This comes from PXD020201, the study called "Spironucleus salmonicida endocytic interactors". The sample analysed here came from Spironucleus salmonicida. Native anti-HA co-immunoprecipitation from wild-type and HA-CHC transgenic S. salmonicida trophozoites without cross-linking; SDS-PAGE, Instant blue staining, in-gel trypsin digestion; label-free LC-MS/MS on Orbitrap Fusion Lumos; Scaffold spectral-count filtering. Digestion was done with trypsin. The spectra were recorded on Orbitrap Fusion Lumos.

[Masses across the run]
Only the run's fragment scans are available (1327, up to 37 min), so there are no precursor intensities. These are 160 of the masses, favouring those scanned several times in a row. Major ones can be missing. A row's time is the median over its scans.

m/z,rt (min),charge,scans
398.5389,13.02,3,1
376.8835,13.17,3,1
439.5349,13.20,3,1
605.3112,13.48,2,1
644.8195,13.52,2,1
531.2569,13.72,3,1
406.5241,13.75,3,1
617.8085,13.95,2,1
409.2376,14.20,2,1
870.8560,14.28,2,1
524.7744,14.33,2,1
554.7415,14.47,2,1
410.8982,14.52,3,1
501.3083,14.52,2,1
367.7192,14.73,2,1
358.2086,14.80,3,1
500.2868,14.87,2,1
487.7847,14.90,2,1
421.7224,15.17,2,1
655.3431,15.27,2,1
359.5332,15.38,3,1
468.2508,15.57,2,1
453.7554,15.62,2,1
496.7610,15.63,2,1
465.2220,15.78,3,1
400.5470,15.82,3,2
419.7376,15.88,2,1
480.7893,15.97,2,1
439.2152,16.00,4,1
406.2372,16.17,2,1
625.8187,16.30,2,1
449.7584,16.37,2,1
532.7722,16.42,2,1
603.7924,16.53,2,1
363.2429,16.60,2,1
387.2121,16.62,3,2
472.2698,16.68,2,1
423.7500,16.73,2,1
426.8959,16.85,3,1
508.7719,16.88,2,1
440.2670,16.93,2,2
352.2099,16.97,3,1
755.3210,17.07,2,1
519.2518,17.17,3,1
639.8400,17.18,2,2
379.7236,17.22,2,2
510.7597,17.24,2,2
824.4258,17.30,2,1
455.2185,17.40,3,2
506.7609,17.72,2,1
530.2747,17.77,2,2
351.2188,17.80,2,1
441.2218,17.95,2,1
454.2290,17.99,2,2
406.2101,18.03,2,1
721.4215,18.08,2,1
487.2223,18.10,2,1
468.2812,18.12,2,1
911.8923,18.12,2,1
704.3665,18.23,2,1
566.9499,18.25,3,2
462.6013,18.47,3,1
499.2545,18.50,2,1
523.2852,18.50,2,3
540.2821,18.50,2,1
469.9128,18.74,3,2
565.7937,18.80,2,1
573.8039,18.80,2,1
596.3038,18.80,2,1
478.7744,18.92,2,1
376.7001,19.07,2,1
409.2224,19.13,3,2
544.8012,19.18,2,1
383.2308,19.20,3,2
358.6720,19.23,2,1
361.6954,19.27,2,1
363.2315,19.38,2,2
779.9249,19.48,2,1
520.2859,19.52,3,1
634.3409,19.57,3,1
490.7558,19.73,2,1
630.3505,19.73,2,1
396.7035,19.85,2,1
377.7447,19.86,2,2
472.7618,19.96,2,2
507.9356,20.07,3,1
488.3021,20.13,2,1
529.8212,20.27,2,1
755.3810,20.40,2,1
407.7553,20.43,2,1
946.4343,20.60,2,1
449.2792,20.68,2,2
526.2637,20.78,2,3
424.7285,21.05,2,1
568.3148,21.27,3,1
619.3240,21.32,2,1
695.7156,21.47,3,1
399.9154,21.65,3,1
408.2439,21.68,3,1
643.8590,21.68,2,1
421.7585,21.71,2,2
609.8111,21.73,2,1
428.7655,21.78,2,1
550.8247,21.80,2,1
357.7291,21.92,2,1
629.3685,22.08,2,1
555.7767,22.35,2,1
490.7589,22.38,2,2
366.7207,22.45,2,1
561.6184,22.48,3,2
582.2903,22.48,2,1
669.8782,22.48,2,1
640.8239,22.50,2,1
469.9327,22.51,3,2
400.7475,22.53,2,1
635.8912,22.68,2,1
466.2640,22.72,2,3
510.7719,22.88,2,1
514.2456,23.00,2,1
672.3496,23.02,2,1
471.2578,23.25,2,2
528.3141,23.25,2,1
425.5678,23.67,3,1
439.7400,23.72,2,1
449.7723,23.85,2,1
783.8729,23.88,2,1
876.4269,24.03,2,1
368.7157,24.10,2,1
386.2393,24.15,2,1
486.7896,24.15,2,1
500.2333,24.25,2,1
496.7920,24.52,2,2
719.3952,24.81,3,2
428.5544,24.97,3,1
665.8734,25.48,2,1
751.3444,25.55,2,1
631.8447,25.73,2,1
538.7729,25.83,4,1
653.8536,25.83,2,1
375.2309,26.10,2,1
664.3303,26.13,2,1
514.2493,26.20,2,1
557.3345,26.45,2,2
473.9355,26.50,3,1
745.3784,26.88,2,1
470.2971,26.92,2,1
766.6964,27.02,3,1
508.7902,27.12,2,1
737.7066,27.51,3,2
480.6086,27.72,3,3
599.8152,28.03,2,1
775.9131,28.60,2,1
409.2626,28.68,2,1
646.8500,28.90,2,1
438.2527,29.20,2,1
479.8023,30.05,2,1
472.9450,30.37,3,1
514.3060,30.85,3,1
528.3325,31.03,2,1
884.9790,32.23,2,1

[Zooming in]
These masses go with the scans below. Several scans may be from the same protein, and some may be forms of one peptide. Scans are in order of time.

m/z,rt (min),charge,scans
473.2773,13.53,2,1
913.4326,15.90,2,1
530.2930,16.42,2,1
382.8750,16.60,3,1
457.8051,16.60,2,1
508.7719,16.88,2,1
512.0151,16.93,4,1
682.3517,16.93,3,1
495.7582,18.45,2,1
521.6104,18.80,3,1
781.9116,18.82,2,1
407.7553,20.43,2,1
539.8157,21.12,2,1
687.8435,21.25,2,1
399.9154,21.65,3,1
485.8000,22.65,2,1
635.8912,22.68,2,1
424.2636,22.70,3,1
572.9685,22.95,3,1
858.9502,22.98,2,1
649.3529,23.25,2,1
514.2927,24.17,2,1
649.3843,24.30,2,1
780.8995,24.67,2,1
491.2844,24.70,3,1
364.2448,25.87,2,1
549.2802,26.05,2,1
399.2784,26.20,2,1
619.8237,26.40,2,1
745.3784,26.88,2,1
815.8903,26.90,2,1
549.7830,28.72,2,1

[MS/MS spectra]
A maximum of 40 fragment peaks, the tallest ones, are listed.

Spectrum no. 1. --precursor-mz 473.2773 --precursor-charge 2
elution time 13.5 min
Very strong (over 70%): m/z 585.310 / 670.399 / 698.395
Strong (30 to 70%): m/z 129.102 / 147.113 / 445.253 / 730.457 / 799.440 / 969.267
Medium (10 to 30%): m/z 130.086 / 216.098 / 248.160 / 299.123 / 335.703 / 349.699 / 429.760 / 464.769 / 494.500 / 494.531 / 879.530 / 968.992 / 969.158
Peak identities: 147.113: y1 | 248.160: y2 | 730.457: y6 | 429.760: y7^2+ | 216.098: b2 | 585.310: b5 | 698.395: b6 | 349.699: b6^2+ | 799.440: b7 | 129.102: y1-H2O | 130.086: y1-NH3 | 670.399: a6 | 464.769: precursor-NH3^2+
Best candidate: SQVRNITK
Chance of being right: 0.98
Source protein: Ribosomal protein L10a (SS50377_10136, V6LY04)

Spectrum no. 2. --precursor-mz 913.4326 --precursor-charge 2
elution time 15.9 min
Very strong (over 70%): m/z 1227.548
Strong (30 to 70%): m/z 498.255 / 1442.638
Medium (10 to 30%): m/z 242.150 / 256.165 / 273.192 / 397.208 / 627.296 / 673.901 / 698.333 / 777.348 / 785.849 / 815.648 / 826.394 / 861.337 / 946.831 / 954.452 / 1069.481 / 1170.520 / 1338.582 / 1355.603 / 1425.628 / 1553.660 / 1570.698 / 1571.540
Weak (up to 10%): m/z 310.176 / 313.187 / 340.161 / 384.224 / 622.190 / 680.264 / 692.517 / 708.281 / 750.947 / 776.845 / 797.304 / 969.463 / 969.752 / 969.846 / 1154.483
Peak identities: 310.176: y2 | 397.208: y3 | 498.255: y4 | 627.296: y5 | 698.333: y6 | 826.394: y7 | 954.452: y8 | 1069.481: y9 | 1170.520: y10 | 1227.548: y11 | 1355.603: y12 | 1442.638: y13 | 1570.698: y14 | 785.849: y14^2+ | 256.165: b3 | 384.224: b4 | 1338.582: y12-NH3 | 1553.660: y14-NH3 | 776.845: y14-H2O^2+ | 242.150: IQ internal | 313.187: AIQ internal
Best candidate: AAIQSQGTDQQAETSYK
Chance of being right: 0.99
Source protein: Eukaryotic translation initiation factor 2 beta subunit (SS50377_10975, V6LW66)

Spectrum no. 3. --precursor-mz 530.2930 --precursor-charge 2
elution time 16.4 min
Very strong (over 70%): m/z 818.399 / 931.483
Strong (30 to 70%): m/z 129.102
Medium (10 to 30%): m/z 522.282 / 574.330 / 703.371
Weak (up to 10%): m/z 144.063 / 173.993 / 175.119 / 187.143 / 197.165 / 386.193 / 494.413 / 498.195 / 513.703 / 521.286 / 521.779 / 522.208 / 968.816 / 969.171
Peak identities: 175.119: y1 | 574.330: y5 | 703.371: y6 | 818.399: y7 | 931.483: y8 | 521.286: precursor-H2O^2+ | 521.779: precursor-NH3^2+
Best candidate: KLDETNALR
Chance of being right: 0.99
Source protein: Uncharacterized protein (SS50377_15281, V6LJR2)

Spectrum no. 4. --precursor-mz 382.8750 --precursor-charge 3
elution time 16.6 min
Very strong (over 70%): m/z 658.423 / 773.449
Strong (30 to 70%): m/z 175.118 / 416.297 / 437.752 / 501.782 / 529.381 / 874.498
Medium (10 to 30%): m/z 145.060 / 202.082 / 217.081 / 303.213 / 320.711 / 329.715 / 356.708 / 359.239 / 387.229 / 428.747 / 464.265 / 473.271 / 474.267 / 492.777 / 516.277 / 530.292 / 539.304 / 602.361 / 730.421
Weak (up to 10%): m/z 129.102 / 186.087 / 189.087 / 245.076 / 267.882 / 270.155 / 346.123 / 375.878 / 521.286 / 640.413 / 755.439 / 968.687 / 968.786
Peak identities: 175.118: y1 | 303.213: y2 | 416.297: y3 | 529.381: y4 | 658.423: y5 | 329.715: y5^2+ | 773.449: y6 | 387.229: y6^2+ | 874.498: y7 | 437.752: y7^2+ | 473.271: y8^2+ | 501.782: y9^2+ | 530.292: y10^2+ | 145.060: b2 | 202.082: b3 | 640.413: y5-H2O | 320.711: y5-H2O^2+ | 755.439: y6-H2O | 428.747: y7-H2O^2+ | 464.265: y8-H2O^2+ | 492.777: y9-H2O^2+ | 521.286: y10-H2O^2+ | 186.087: GGA internal | 189.087: TD-CO internal | 217.081: TD internal | 245.076: DE internal | 346.123: TDE internal
Best candidate: SGGATDEIIKR
Chance of being right: 0.99
Source protein: Lyso-PAF acetyltransferase / Lysophosphatidylcholine acyltransferase (SS50377_13829, V6LPR8)

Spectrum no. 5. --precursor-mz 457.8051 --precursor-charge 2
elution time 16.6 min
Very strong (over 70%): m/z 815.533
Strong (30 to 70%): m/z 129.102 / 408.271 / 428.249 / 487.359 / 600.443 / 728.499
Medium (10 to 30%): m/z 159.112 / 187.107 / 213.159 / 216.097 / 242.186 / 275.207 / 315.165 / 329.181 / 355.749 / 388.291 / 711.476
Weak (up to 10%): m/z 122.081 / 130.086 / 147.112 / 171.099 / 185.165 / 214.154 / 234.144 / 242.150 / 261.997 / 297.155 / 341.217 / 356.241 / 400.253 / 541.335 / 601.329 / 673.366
Peak identities: 147.112: y1 | 275.207: y2 | 388.291: y3 | 487.359: y4 | 600.443: y5 | 728.499: y6 | 815.533: y7 | 408.271: y7^2+ | 187.107: b2 | 315.165: b3 | 428.249: b4 | 129.102: y1-H2O | 130.086: y1-NH3 | 711.476: y6-NH3 | 356.241: y6-NH3^2+ | 297.155: b3-H2O | 159.112: a2 | 400.253: a4 | 185.165: IV-CO internal | 213.159: IV internal | 214.154: QI-CO internal | 216.097: SQ internal | 242.150: QI internal | 242.186: IK internal | 329.181: SQI internal | 341.217: QIV internal
Best candidate: VSQIVIKK
Chance of being right: 0.99
Source protein: Uncharacterized protein (SS50377_15281, V6LJR2)

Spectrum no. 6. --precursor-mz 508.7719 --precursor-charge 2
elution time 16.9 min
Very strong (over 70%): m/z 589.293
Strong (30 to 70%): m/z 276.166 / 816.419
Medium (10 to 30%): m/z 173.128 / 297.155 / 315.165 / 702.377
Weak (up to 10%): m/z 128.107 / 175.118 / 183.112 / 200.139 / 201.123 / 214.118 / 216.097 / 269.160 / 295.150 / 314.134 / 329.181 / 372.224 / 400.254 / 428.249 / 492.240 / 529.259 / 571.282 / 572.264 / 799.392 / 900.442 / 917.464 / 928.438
Peak identities: 175.118: y1 | 276.166: y2 | 492.240: y4 | 589.293: y5 | 295.150: y5^2+ | 702.377: y6 | 816.419: y7 | 917.464: y8 | 201.123: b2 | 315.165: b3 | 428.249: b4 | 571.282: y5-H2O | 572.264: y5-NH3 | 799.392: y7-NH3 | 900.442: y8-NH3 | 183.112: b2-H2O | 297.155: b3-H2O | 173.128: a2 | 400.254: a4 | 216.097: TN internal | 314.134: PTD internal | 329.181: TNL internal
Best candidate: VTNLPTDTR
Chance of being right: 0.99
Source protein: RNA binding motif-containing protein (SS50377_14208, V6LLT1)

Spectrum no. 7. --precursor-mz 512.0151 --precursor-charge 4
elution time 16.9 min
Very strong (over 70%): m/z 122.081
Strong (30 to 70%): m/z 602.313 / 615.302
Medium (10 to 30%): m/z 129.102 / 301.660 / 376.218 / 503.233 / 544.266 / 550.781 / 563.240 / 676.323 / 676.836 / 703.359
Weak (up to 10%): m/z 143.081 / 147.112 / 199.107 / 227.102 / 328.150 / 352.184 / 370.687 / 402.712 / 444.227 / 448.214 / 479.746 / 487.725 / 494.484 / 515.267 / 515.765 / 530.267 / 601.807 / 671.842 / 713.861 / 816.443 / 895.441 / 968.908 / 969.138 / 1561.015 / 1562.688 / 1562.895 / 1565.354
Peak identities: 147.112: y1 | 376.218: y3 | 602.313: y5 | 301.660: y5^2+ | 703.359: y6 | 352.184: y6^2+ | 816.443: y7 | 895.441: y16^2+ | 143.081: b2 | 515.267: b10^2+ | 550.781: b11^2+ | 615.302: b12^2+ | 671.842: b13^2+ | 129.102: y1-H2O | 713.861: b14-NH3^2+ | 199.107: TP internal | 227.102: PE internal | 328.150: TPE internal
Best candidate: AALNTGHVHQAEITPETQK
Chance of being right: 0.99
Source protein: Eukaryotic translation initiation factor 2 beta subunit (SS50377_10975, V6LW66)

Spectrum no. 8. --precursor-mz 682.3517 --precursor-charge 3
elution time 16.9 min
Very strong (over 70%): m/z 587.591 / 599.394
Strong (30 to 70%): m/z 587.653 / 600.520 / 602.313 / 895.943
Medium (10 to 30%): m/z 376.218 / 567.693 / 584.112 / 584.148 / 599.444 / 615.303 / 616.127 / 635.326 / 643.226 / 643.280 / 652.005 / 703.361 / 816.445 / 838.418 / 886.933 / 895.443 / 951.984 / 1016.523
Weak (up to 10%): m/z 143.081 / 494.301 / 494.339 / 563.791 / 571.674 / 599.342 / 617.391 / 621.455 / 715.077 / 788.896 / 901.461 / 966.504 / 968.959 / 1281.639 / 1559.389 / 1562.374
Same neutral mass as scan 7, in a different charge state and at about the same time. Recurring here: scan 7's b2, b12^2+, y3, y5, y6, y7 and y16^2+.
Peak identities: 376.218: y3 | 602.313: y5 | 703.361: y6 | 816.445: y7 | 1016.523: y9 | 1281.639: y11 | 838.418: y15^2+ | 895.443: y16^2+ | 951.984: y17^2+ | 143.081: b2 | 901.461: b9 | 615.303: b12^2+ | 563.791: y10-H2O^2+ | 886.933: y16-NH3^2+ | 895.943: y16^2+ M+1
Best candidate: AALNTGHVHQAEITPETQK
Chance of being right: 0.99
Source protein: Eukaryotic translation initiation factor 2 beta subunit (SS50377_10975, V6LW66)

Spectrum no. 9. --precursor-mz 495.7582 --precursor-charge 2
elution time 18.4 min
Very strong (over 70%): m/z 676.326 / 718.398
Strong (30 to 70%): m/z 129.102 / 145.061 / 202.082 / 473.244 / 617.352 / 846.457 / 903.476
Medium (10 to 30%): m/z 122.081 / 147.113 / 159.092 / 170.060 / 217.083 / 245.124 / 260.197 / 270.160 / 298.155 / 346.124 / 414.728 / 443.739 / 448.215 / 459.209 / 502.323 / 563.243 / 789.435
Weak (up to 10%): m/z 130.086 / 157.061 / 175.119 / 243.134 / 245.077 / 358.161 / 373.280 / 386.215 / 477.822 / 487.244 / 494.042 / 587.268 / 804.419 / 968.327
Against scan 4, the neutral mass is about 156.10 Da lighter. The peaks in common include scan 4's b2 and b3. Moved by the same mass: that scan's y2 to 147.113 (y1 here), y3 to 260.197 (y2 here), y4 to 373.280 (y3 here), y5 to 502.323 (y4 here), y6 to 617.352 (y5 here).
Peak identities: 147.113: y1 | 260.197: y2 | 373.280: y3 | 502.323: y4 | 617.352: y5 | 718.398: y6 | 789.435: y7 | 846.457: y8 | 903.476: y9 | 145.061: b2 | 202.082: b3 | 129.102: y1-H2O | 130.086: y1-NH3 | 386.215: y7-H2O^2+ | 414.728: y8-H2O^2+ | 487.244: precursor-NH3^2+ | 217.083: TD internal | 243.134: EI internal | 245.077: DE internal | 346.124: TDE internal | 358.161: DEI internal | 459.209: TDEI internal
Best candidate: SGGATDEIIK
Chance of being right: 0.99
Source protein: Lyso-PAF acetyltransferase / Lysophosphatidylcholine acyltransferase (SS50377_13829, V6LPR8)

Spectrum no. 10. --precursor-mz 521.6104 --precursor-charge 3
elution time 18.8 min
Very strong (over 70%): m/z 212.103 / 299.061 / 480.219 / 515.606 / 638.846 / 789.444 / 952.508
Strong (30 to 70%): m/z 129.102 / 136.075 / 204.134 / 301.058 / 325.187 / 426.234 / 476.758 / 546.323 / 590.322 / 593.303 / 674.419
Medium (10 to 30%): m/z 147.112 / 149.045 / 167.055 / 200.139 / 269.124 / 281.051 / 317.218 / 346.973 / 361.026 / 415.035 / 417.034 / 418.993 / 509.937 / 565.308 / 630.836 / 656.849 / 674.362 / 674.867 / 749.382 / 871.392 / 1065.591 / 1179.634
Peak identities: 147.112: y1 | 204.134: y2 | 317.218: y3 | 546.323: y5 | 674.419: y6 | 789.444: y7 | 952.508: y8 | 476.758: y8^2+ | 1065.591: y9 | 1179.634: y10 | 590.322: y10^2+ | 638.846: y11^2+ | 426.234: y11^3+ | 674.362: y12^2+ | 129.102: y1-H2O | 269.124: b3-H2O | 480.219: b5-H2O | 593.303: b6-H2O | 871.392: b8-H2O | 515.606: precursor-H2O^3+ | 212.103: PN internal | 325.187: PNI internal | 136.075: immonium Y | 674.867: y12^2+ M+1
Best candidate: QSAPNIYDKTQIGK
Chance of being right: 0.99
Source protein: Eukaryotic translation initiation factor 2 beta subunit (SS50377_10975, V6LW66)

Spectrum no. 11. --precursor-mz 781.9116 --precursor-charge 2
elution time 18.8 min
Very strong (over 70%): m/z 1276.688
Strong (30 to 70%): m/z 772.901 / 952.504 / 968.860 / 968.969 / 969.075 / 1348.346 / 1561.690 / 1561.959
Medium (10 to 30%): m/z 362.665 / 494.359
Peak identities: 952.504: y8 | 1276.688: y11 | 772.901: precursor-H2O^2+
Best candidate: QSAPNIYDKTQIGK
Chance of being right: 0.60
Next best: none of these (confidence 0.40)
Source protein: Eukaryotic translation initiation factor 2 beta subunit (SS50377_10975, V6LW66), if the peptide is right

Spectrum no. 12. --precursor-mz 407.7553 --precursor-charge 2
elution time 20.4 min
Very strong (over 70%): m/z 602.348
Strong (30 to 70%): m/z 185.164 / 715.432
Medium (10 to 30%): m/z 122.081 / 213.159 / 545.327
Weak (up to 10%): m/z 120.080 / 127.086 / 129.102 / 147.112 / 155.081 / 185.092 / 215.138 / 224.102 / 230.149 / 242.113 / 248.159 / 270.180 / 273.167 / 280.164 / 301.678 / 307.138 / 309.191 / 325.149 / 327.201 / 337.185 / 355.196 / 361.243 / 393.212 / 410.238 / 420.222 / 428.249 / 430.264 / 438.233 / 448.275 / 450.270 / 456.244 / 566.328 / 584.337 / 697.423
Peak identities: 147.112: y1 | 248.159: y2 | 361.243: y3 | 448.275: y4 | 545.327: y5 | 273.167: y5^2+ | 602.348: y6 | 301.678: y6^2+ | 715.432: y7 | 213.159: b2 | 270.180: b3 | 129.102: y1-H2O | 230.149: y2-H2O | 430.264: y4-H2O | 584.337: y6-H2O | 697.423: y7-H2O | 185.164: a2 | 127.086: GP-CO internal | 155.081: GP internal | 185.092: PS internal | 215.138: LT internal | 224.102: GPS-H2O internal | 242.113: GPS internal | 355.196: LGPS internal
Best candidate: VLGPSLTK
Chance of being right: 0.99
Source protein: Ribosomal protein L10a (SS50377_10136, V6LY04)

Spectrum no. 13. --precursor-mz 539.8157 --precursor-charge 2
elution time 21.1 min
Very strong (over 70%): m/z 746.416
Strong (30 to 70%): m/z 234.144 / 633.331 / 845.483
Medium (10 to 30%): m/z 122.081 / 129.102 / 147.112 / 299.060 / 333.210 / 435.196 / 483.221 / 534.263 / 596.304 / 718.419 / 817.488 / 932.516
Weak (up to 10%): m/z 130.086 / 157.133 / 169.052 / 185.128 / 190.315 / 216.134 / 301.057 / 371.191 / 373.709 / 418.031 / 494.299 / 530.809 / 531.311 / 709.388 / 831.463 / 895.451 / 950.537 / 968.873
Peak identities: 147.112: y1 | 234.144: y2 | 333.210: y3 | 435.196: b3 | 534.263: b4 | 633.331: b5 | 746.416: b6 | 373.709: b6^2+ | 845.483: b7 | 932.516: b8 | 129.102: y1-H2O | 130.086: y1-NH3 | 216.134: y2-H2O | 718.419: a6 | 817.488: a7 | 530.809: precursor-H2O^2+
Best candidate: RYDVVLVSK
Chance of being right: 0.99
Source protein: Ribosomal protein L10a (SS50377_10136, V6LY04)

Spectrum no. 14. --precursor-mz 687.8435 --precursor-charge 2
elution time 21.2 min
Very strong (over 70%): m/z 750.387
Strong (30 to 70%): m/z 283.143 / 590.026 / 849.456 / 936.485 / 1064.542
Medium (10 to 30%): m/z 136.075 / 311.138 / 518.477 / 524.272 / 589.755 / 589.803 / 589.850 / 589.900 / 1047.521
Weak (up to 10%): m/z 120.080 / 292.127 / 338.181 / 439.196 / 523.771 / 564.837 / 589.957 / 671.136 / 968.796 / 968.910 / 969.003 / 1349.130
Peak identities: 338.181: y2 | 750.387: y6 | 849.456: y7 | 936.485: y8 | 1064.542: y9 | 311.138: b2 | 439.196: b3 | 1047.521: y9-NH3 | 523.771: y9-H2O^2+ | 283.143: a2 | 292.127: YQ internal | 120.080: immonium F | 136.075: immonium Y
Best candidate: FYQSVGQQVYR
Chance of being right: 0.99
Source protein: Uncharacterized protein (SS50377_17427, V6LQ60)

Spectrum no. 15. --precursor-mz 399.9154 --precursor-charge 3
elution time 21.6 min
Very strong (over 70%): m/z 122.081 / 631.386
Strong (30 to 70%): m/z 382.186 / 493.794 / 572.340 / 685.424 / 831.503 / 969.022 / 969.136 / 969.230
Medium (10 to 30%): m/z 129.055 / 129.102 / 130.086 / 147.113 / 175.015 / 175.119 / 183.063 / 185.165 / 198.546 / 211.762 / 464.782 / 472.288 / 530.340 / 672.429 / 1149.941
Compared with scan 12, this peptide measures about 383.23 Da heavier. Shifted by that mass, divided by the ion's charge: that scan's y1 to 530.340 (y4 here), y2 to 631.386 (y5 here), y4 to 831.503 (y7 here), y5^2+ to 464.782 (y8^2+ here).
Peak identities: 175.119: y1 | 530.340: y4 | 631.386: y5 | 831.503: y7 | 464.782: y8^2+ | 185.165: a2
Best candidate: VLGPSLTKINR
Chance of being right: 0.99
Source protein: Ribosomal protein L10a (SS50377_10136, V6LY04)

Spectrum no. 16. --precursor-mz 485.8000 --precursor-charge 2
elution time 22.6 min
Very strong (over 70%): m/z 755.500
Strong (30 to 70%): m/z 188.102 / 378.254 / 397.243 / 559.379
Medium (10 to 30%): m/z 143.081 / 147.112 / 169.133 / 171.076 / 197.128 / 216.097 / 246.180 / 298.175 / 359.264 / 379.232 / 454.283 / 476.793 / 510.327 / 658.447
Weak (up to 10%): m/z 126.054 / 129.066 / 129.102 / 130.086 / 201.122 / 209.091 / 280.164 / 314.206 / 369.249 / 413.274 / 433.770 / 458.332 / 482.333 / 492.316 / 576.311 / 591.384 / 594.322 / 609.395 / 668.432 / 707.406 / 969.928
Peak identities: 147.112: y1 | 246.180: y2 | 359.264: y3 | 458.332: y4 | 559.379: y5 | 658.447: y6 | 755.500: y7 | 378.254: y7^2+ | 216.097: b2 | 129.102: y1-H2O | 130.086: y1-NH3 | 369.249: y7-H2O^2+ | 594.322: b6-H2O | 707.406: b7-H2O | 188.102: a2 | 476.793: precursor-H2O^2+ | 169.133: PV-CO internal | 197.128: PV internal | 201.122: VT internal | 280.164: TPV-H2O internal | 298.175: TPV internal | 314.206: TVI internal | 397.243: PVTV internal | 413.274: VTVI internal | 510.327: PVTVI internal | 609.395: PVTVIV internal
Best candidate: NTPVTVIVK
Chance of being right: 0.99
Source protein: RNA binding motif-containing protein (SS50377_14208, V6LLT1)

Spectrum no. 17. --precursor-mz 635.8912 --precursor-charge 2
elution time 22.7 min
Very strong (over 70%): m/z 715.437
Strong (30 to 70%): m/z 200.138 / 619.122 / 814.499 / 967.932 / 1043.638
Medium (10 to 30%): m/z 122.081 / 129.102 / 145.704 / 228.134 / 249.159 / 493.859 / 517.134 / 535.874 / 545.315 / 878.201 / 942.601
Peak identities: 715.437: y7 | 814.499: y8 | 942.601: y9 | 1043.638: y10 | 228.134: b2 | 129.102: y1-H2O | 200.138: a2
Best candidate: NITKVLGPSLTK
Chance of being right: 0.90
Source protein: Ribosomal protein L10a (SS50377_10136, V6LY04)

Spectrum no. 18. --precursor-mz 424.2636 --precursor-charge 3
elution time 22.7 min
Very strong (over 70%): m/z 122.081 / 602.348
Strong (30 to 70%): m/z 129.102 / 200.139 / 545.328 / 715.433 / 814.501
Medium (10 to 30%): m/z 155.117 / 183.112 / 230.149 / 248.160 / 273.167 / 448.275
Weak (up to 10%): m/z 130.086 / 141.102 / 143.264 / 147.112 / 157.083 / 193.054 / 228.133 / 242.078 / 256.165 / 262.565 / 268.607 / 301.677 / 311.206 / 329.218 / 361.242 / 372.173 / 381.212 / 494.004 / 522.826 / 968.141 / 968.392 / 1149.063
The same neutral mass as scan 17, in a different charge state and at about the same time. The peaks in common include scan 17's b2, y7 and y8.
Peak identities: 147.112: y1 | 248.160: y2 | 361.242: y3 | 448.275: y4 | 545.328: y5 | 273.167: y5^2+ | 602.348: y6 | 301.677: y6^2+ | 715.433: y7 | 814.501: y8 | 228.133: b2 | 129.102: y1-H2O | 130.086: y1-NH3 | 230.149: y2-H2O | 200.139: a2 | 311.206: TKV-H2O internal | 329.218: TKV internal
Best candidate: NITKVLGPSLTK
Chance of being right: 0.99
Source protein: Ribosomal protein L10a (SS50377_10136, V6LY04)

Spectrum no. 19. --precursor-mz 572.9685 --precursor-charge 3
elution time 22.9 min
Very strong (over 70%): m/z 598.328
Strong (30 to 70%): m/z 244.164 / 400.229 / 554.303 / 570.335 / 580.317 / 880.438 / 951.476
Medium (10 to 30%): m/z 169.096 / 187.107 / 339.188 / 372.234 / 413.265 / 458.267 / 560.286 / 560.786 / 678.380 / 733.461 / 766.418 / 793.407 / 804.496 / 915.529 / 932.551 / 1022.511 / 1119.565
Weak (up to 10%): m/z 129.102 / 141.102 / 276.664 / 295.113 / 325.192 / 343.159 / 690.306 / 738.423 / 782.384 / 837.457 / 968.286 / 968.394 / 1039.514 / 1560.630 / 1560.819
Peak identities: 244.164: y2 | 678.380: y6 | 793.407: y7 | 880.438: y8 | 951.476: y9 | 1022.511: y10 | 1119.565: y11 | 560.286: y11^2+ | 400.229: b4 | 598.328: b6 | 766.418: b8 | 837.457: b9 | 1039.514: b11 | 129.102: y1-H2O | 580.317: b6-H2O | 339.188: b7-H2O^2+ | 372.234: a4 | 570.335: a6 | 738.423: a8 | 141.102: AP-CO internal | 169.096: AP internal | 560.786: y11^2+ M+1
Best candidate: RTAAPTPAASDFSSLPK
Chance of being right: 0.99
Source protein: Eukaryotic translation initiation factor 2 beta subunit (SS50377_10975, V6LW66)

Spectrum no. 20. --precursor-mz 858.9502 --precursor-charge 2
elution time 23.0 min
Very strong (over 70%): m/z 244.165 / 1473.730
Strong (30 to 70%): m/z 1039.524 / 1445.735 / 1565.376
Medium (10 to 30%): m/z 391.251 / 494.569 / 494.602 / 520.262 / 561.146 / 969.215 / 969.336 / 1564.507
Peak identities: 244.165: y2 | 1039.524: b11 | 520.262: b11^2+ | 1473.730: b15 | 1445.735: a15
Best candidate: RTAAPTPAASDFSSLPK
Chance of being right: 0.60
Next best: none of these (confidence 0.40)
Source protein: Eukaryotic translation initiation factor 2 beta subunit (SS50377_10975, V6LW66), if the peptide is right

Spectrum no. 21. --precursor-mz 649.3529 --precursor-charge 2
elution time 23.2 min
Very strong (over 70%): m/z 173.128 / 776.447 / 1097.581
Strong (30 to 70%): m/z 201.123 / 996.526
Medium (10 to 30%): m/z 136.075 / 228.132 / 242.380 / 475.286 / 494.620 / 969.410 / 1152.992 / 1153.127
Peak identities: 475.286: y4 | 776.447: y7 | 996.526: y9 | 1097.581: y10 | 201.123: b2 | 173.128: a2 | 228.132: LN internal | 136.075: immonium Y
Best candidate: TVTGYSTLNITK
Chance of being right: 0.90
Source protein: Ribosomal protein L34 (SS50377_12413, V6LT43)

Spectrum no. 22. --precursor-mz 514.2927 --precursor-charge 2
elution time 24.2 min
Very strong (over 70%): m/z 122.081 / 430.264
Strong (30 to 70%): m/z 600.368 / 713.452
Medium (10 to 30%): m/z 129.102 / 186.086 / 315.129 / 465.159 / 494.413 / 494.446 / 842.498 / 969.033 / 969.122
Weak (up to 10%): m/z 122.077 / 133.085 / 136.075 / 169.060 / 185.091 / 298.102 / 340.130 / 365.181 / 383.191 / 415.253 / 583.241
Peak identities: 430.264: y4 | 600.368: y6 | 713.452: y7 | 842.498: y8 | 186.086: b2 | 315.129: b3 | 129.102: y1-H2O | 169.060: b2-NH3 | 298.102: b3-NH3 | 185.091: PS internal
Best candidate: ANELGIPSVK
Chance of being right: 0.90
Source protein: tRNA (guanine(9)-N(1))-methyltransferase (SS50377_18607, V6LM40)

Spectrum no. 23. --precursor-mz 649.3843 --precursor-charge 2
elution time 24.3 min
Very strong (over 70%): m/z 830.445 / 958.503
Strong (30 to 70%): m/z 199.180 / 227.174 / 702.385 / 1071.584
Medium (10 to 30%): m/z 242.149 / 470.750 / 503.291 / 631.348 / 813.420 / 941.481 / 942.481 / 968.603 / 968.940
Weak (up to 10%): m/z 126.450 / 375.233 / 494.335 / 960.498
Peak identities: 375.233: y3 | 503.291: y4 | 631.348: y5 | 702.385: y6 | 830.445: y7 | 958.503: y8 | 1071.584: y9 | 227.174: b2 | 813.420: y7-NH3 | 941.481: y8-NH3 | 470.750: y8-H2O^2+ | 199.180: a2 | 242.149: IQ internal
Best candidate: LLIQQAQQLSR
Chance of being right: 0.99
Source protein: Uncharacterized protein (SS50377_15281, V6LJR2)

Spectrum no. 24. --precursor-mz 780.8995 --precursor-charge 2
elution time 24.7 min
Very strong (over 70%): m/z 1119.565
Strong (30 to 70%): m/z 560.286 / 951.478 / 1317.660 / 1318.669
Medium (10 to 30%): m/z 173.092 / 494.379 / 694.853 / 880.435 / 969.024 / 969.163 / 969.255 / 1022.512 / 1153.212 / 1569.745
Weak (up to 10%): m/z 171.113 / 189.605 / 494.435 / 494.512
Against scan 19, the neutral mass is about 156.10 Da lighter. Recurring here: scan 19's y8, y9, y10, y11 and y11^2+.
Peak identities: 880.435: y8 | 951.478: y9 | 1022.512: y10 | 1119.565: y11 | 560.286: y11^2+ | 1317.660: y13 | 694.853: y14^2+ | 173.092: b2 | 1318.669: y13 M+1
Best candidate: TAAPTPAASDFSSLPK
Chance of being right: 0.90
Source protein: Eukaryotic translation initiation factor 2 beta subunit (SS50377_10975, V6LW66)

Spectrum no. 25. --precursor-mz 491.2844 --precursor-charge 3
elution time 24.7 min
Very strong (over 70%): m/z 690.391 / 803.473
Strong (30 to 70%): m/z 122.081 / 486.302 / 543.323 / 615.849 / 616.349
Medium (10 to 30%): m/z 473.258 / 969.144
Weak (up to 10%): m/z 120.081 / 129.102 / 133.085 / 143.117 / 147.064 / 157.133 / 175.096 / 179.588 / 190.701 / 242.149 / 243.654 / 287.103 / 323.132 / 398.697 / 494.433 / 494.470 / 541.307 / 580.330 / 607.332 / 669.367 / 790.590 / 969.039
Peak identities: 486.302: y4 | 243.654: y4^2+ | 543.323: y5 | 690.391: y6 | 803.473: y7 | 580.330: y10^2+ | 615.849: y11^2+ | 242.149: b3 | 669.367: b7 | 607.332: y11-NH3^2+ | 120.081: immonium F | 616.349: y11^2+ M+1
Best candidate: AGIANNKLFGPTIR
Chance of being right: 0.90
Source protein: Lyso-PAF acetyltransferase / Lysophosphatidylcholine acyltransferase (SS50377_13829, V6LPR8)

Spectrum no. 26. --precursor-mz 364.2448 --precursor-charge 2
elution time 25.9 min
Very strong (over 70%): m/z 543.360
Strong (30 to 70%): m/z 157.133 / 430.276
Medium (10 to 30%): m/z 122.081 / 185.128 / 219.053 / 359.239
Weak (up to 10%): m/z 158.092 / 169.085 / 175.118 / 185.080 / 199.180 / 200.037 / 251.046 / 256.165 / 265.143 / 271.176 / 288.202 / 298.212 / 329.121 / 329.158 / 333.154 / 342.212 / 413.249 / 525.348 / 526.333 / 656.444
Peak identities: 175.118: y1 | 288.202: y2 | 359.239: y3 | 430.276: y4 | 543.360: y5 | 656.444: y6 | 185.128: b2 | 298.212: b3 | 158.092: y1-NH3 | 271.176: y2-NH3 | 342.212: y3-NH3 | 413.249: y4-NH3 | 526.333: y5-NH3 | 157.133: a2 | 256.165: LAA internal
Best candidate: ALLAALR
Chance of being right: 0.99
Source protein: Eukaryotic translation initiation factor 2 beta subunit (SS50377_10975, V6LW66)

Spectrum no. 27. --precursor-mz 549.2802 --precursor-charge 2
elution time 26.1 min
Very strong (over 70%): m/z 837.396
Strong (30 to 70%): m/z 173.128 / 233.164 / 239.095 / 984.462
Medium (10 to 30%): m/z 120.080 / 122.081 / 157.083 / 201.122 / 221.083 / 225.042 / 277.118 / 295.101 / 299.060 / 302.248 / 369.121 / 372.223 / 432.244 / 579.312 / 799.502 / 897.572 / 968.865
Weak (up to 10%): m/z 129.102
Peak identities: 432.244: y4 | 579.312: y5 | 837.396: y7 | 984.462: y8 | 129.102: y1-H2O | 233.164: a2 | 277.118: FE internal | 120.080: immonium F
Best candidate: IFEEFGEVK
Chance of being right: 0.85
Next best: none of these (confidence 0.15)
Source protein: RNA binding motif-containing protein (SS50377_14208, V6LLT1)

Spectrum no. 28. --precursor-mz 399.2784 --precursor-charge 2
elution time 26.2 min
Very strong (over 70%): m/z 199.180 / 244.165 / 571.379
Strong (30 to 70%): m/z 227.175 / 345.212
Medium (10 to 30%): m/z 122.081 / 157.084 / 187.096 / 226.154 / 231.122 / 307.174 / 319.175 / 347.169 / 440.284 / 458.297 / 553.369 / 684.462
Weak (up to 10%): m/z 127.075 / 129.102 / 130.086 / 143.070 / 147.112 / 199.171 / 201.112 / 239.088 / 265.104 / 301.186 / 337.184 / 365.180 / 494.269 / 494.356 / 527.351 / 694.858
Peak identities: 147.112: y1 | 244.165: y2 | 345.212: y3 | 458.297: y4 | 571.379: y5 | 684.462: y6 | 227.175: b2 | 129.102: y1-H2O | 130.086: y1-NH3 | 226.154: y2-H2O | 440.284: y4-H2O | 553.369: y5-H2O | 199.180: a2
Best candidate: LIILTPK
Chance of being right: 0.99
Source protein: Eukaryotic translation initiation factor 2 beta subunit (SS50377_10975, V6LW66)

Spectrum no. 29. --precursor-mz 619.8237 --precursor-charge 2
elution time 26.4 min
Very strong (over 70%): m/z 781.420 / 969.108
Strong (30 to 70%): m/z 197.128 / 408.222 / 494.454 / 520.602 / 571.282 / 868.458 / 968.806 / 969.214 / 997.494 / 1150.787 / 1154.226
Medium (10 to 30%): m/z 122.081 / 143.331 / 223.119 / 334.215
Peak identities: 408.222: y3 | 571.282: y4 | 781.420: y6 | 868.458: y7 | 997.494: y8
Best candidate: QIESPIYNFK
Chance of being right: 0.99
Source protein: Uridine kinase (SS50377_11290, V6LVN2)

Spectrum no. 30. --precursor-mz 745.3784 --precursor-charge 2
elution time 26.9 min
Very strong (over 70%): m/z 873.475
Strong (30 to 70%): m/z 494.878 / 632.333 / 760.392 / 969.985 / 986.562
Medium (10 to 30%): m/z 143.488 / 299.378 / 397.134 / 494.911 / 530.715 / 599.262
Peak identities: 632.333: y5 | 760.392: y6 | 873.475: y7 | 986.562: y8 | 599.262: b6-H2O
Best candidate: EDSTAILQSLQER
Chance of being right: 0.90
Source protein: Eukaryotic translation initiation factor 2 beta subunit (SS50377_10975, V6LW66)

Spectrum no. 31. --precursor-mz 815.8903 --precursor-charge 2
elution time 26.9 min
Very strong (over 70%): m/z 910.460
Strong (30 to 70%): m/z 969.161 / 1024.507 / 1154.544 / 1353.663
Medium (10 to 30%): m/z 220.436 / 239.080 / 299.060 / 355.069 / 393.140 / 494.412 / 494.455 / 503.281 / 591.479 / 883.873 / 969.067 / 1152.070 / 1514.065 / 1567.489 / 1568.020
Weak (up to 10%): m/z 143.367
Peak identities: 503.281: y5 | 910.460: y8 | 1024.507: y9 | 1353.663: y12
Best candidate: YNSLENPFYTTGPK
Chance of being right: 0.90
Source protein: Lyso-PAF acetyltransferase / Lysophosphatidylcholine acyltransferase (SS50377_13829, V6LPR8)

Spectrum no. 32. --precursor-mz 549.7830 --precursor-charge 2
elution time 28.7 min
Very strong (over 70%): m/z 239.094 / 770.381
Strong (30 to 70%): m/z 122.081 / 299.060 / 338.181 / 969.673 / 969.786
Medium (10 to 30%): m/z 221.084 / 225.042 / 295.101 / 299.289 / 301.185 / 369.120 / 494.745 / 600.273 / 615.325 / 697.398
Peak identities: 338.181: y2 | 600.273: y4 | 770.381: y6
Best candidate: TGGIGIFDYR
Chance of being right: 0.85
Next best: none of these (confidence 0.15)
Source protein: Uncharacterized protein (SS50377_13057, V6M155)

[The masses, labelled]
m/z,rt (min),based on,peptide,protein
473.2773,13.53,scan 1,SQVRNITK,Ribosomal protein L10a (V6LY04)
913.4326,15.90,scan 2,AAIQSQGTDQQAETSYK,Eukaryotic translation initiation factor 2 beta subunit (V6LW66)
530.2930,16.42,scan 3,KLDETNALR,Uncharacterized protein (V6LJR2)
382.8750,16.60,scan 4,SGGATDEIIKR,Lyso-PAF acetyltransferase / Lysophosphatidylcholine acyltransferase (V6LPR8)
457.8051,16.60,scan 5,VSQIVIKK,Uncharacterized protein (V6LJR2)
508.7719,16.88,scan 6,VTNLPTDTR,RNA binding motif-containing protein (V6LLT1)
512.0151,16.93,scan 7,AALNTGHVHQAEITPETQK,Eukaryotic translation initiation factor 2 beta subunit (V6LW66)
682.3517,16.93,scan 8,AALNTGHVHQAEITPETQK,Eukaryotic translation initiation factor 2 beta subunit (V6LW66)
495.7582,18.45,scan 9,SGGATDEIIK,Lyso-PAF acetyltransferase / Lysophosphatidylcholine acyltransferase (V6LPR8)
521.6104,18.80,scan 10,QSAPNIYDKTQIGK,Eukaryotic translation initiation factor 2 beta subunit (V6LW66)
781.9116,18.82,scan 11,QSAPNIYDKTQIGK (uncertain),"Eukaryotic translation initiation factor 2 beta subunit (V6LW66), if the peptide is right"
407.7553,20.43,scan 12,VLGPSLTK,Ribosomal protein L10a (V6LY04)
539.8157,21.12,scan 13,RYDVVLVSK,Ribosomal protein L10a (V6LY04)
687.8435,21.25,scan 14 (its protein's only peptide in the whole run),FYQSVGQQVYR,Uncharacterized protein (V6LQ60) (rests on one peptide)
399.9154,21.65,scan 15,VLGPSLTKINR,Ribosomal protein L10a (V6LY04)
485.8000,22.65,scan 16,NTPVTVIVK,RNA binding motif-containing protein (V6LLT1)
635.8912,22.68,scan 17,NITKVLGPSLTK,Ribosomal protein L10a (V6LY04)
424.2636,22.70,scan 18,NITKVLGPSLTK,Ribosomal protein L10a (V6LY04)
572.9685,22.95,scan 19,RTAAPTPAASDFSSLPK,Eukaryotic translation initiation factor 2 beta subunit (V6LW66)
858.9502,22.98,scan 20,RTAAPTPAASDFSSLPK (uncertain),"Eukaryotic translation initiation factor 2 beta subunit (V6LW66), if the peptide is right"
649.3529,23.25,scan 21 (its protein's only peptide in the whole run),TVTGYSTLNITK,Ribosomal protein L34 (V6LT43) (rests on one peptide)
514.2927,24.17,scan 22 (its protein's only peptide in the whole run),ANELGIPSVK,tRNA (guanine(9)-N(1))-methyltransferase (V6LM40) (rests on one peptide)
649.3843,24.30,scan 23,LLIQQAQQLSR,Uncharacterized protein (V6LJR2)
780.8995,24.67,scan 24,TAAPTPAASDFSSLPK,Eukaryotic translation initiation factor 2 beta subunit (V6LW66)
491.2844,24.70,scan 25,AGIANNKLFGPTIR,Lyso-PAF acetyltransferase / Lysophosphatidylcholine acyltransferase (V6LPR8)
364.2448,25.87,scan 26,ALLAALR,Eukaryotic translation initiation factor 2 beta subunit (V6LW66)
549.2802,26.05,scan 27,IFEEFGEVK,RNA binding motif-containing protein (V6LLT1)
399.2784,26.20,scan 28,LIILTPK,Eukaryotic translation initiation factor 2 beta subunit (V6LW66)
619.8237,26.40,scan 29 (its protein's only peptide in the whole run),QIESPIYNFK,Uridine kinase (V6LVN2) (rests on one peptide)
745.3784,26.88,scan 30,EDSTAILQSLQER,Eukaryotic translation initiation factor 2 beta subunit (V6LW66)
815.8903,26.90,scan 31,YNSLENPFYTTGPK,Lyso-PAF acetyltransferase / Lysophosphatidylcholine acyltransferase (V6LPR8)
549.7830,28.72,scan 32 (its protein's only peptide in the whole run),TGGIGIFDYR,Uncharacterized protein (V6M155) (rests on one peptide)

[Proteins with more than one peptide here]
- Scans 1, 12, 13, 15, 17 and 18: 5 peptides of Ribosomal protein L10a (SS50377_10136, V6LY04). These scans cover residues 105-132 of its 216 residues.
- Scans 2, 7, 8, 10, 19, 24, 26, 28 and 30: 8 peptides of Eukaryotic translation initiation factor 2 beta subunit (SS50377_10975, V6LW66). These scans cover residues 23-56, 61-77 and 94-136 of its 240 residues. Scans 11 and 20 may belong here too.
- Scans 3, 5 and 23: 3 peptides of Uncharacterized protein (SS50377_15281, V6LJR2). These scans cover residues 74-84, 131-139 and 216-223 of its 227 residues.
- Scans 4, 9, 25 and 31: 4 peptides of Lyso-PAF acetyltransferase / Lysophosphatidylcholine acyltransferase (SS50377_13829, V6LPR8). These scans cover residues 131-144, 153-163 and 207-220 of its 333 residues.
- Scans 6, 16 and 27: 3 peptides of RNA binding motif-containing protein (SS50377_14208, V6LLT1). These scans cover residues 82-90, 154-162 and 169-177 of its 260 residues.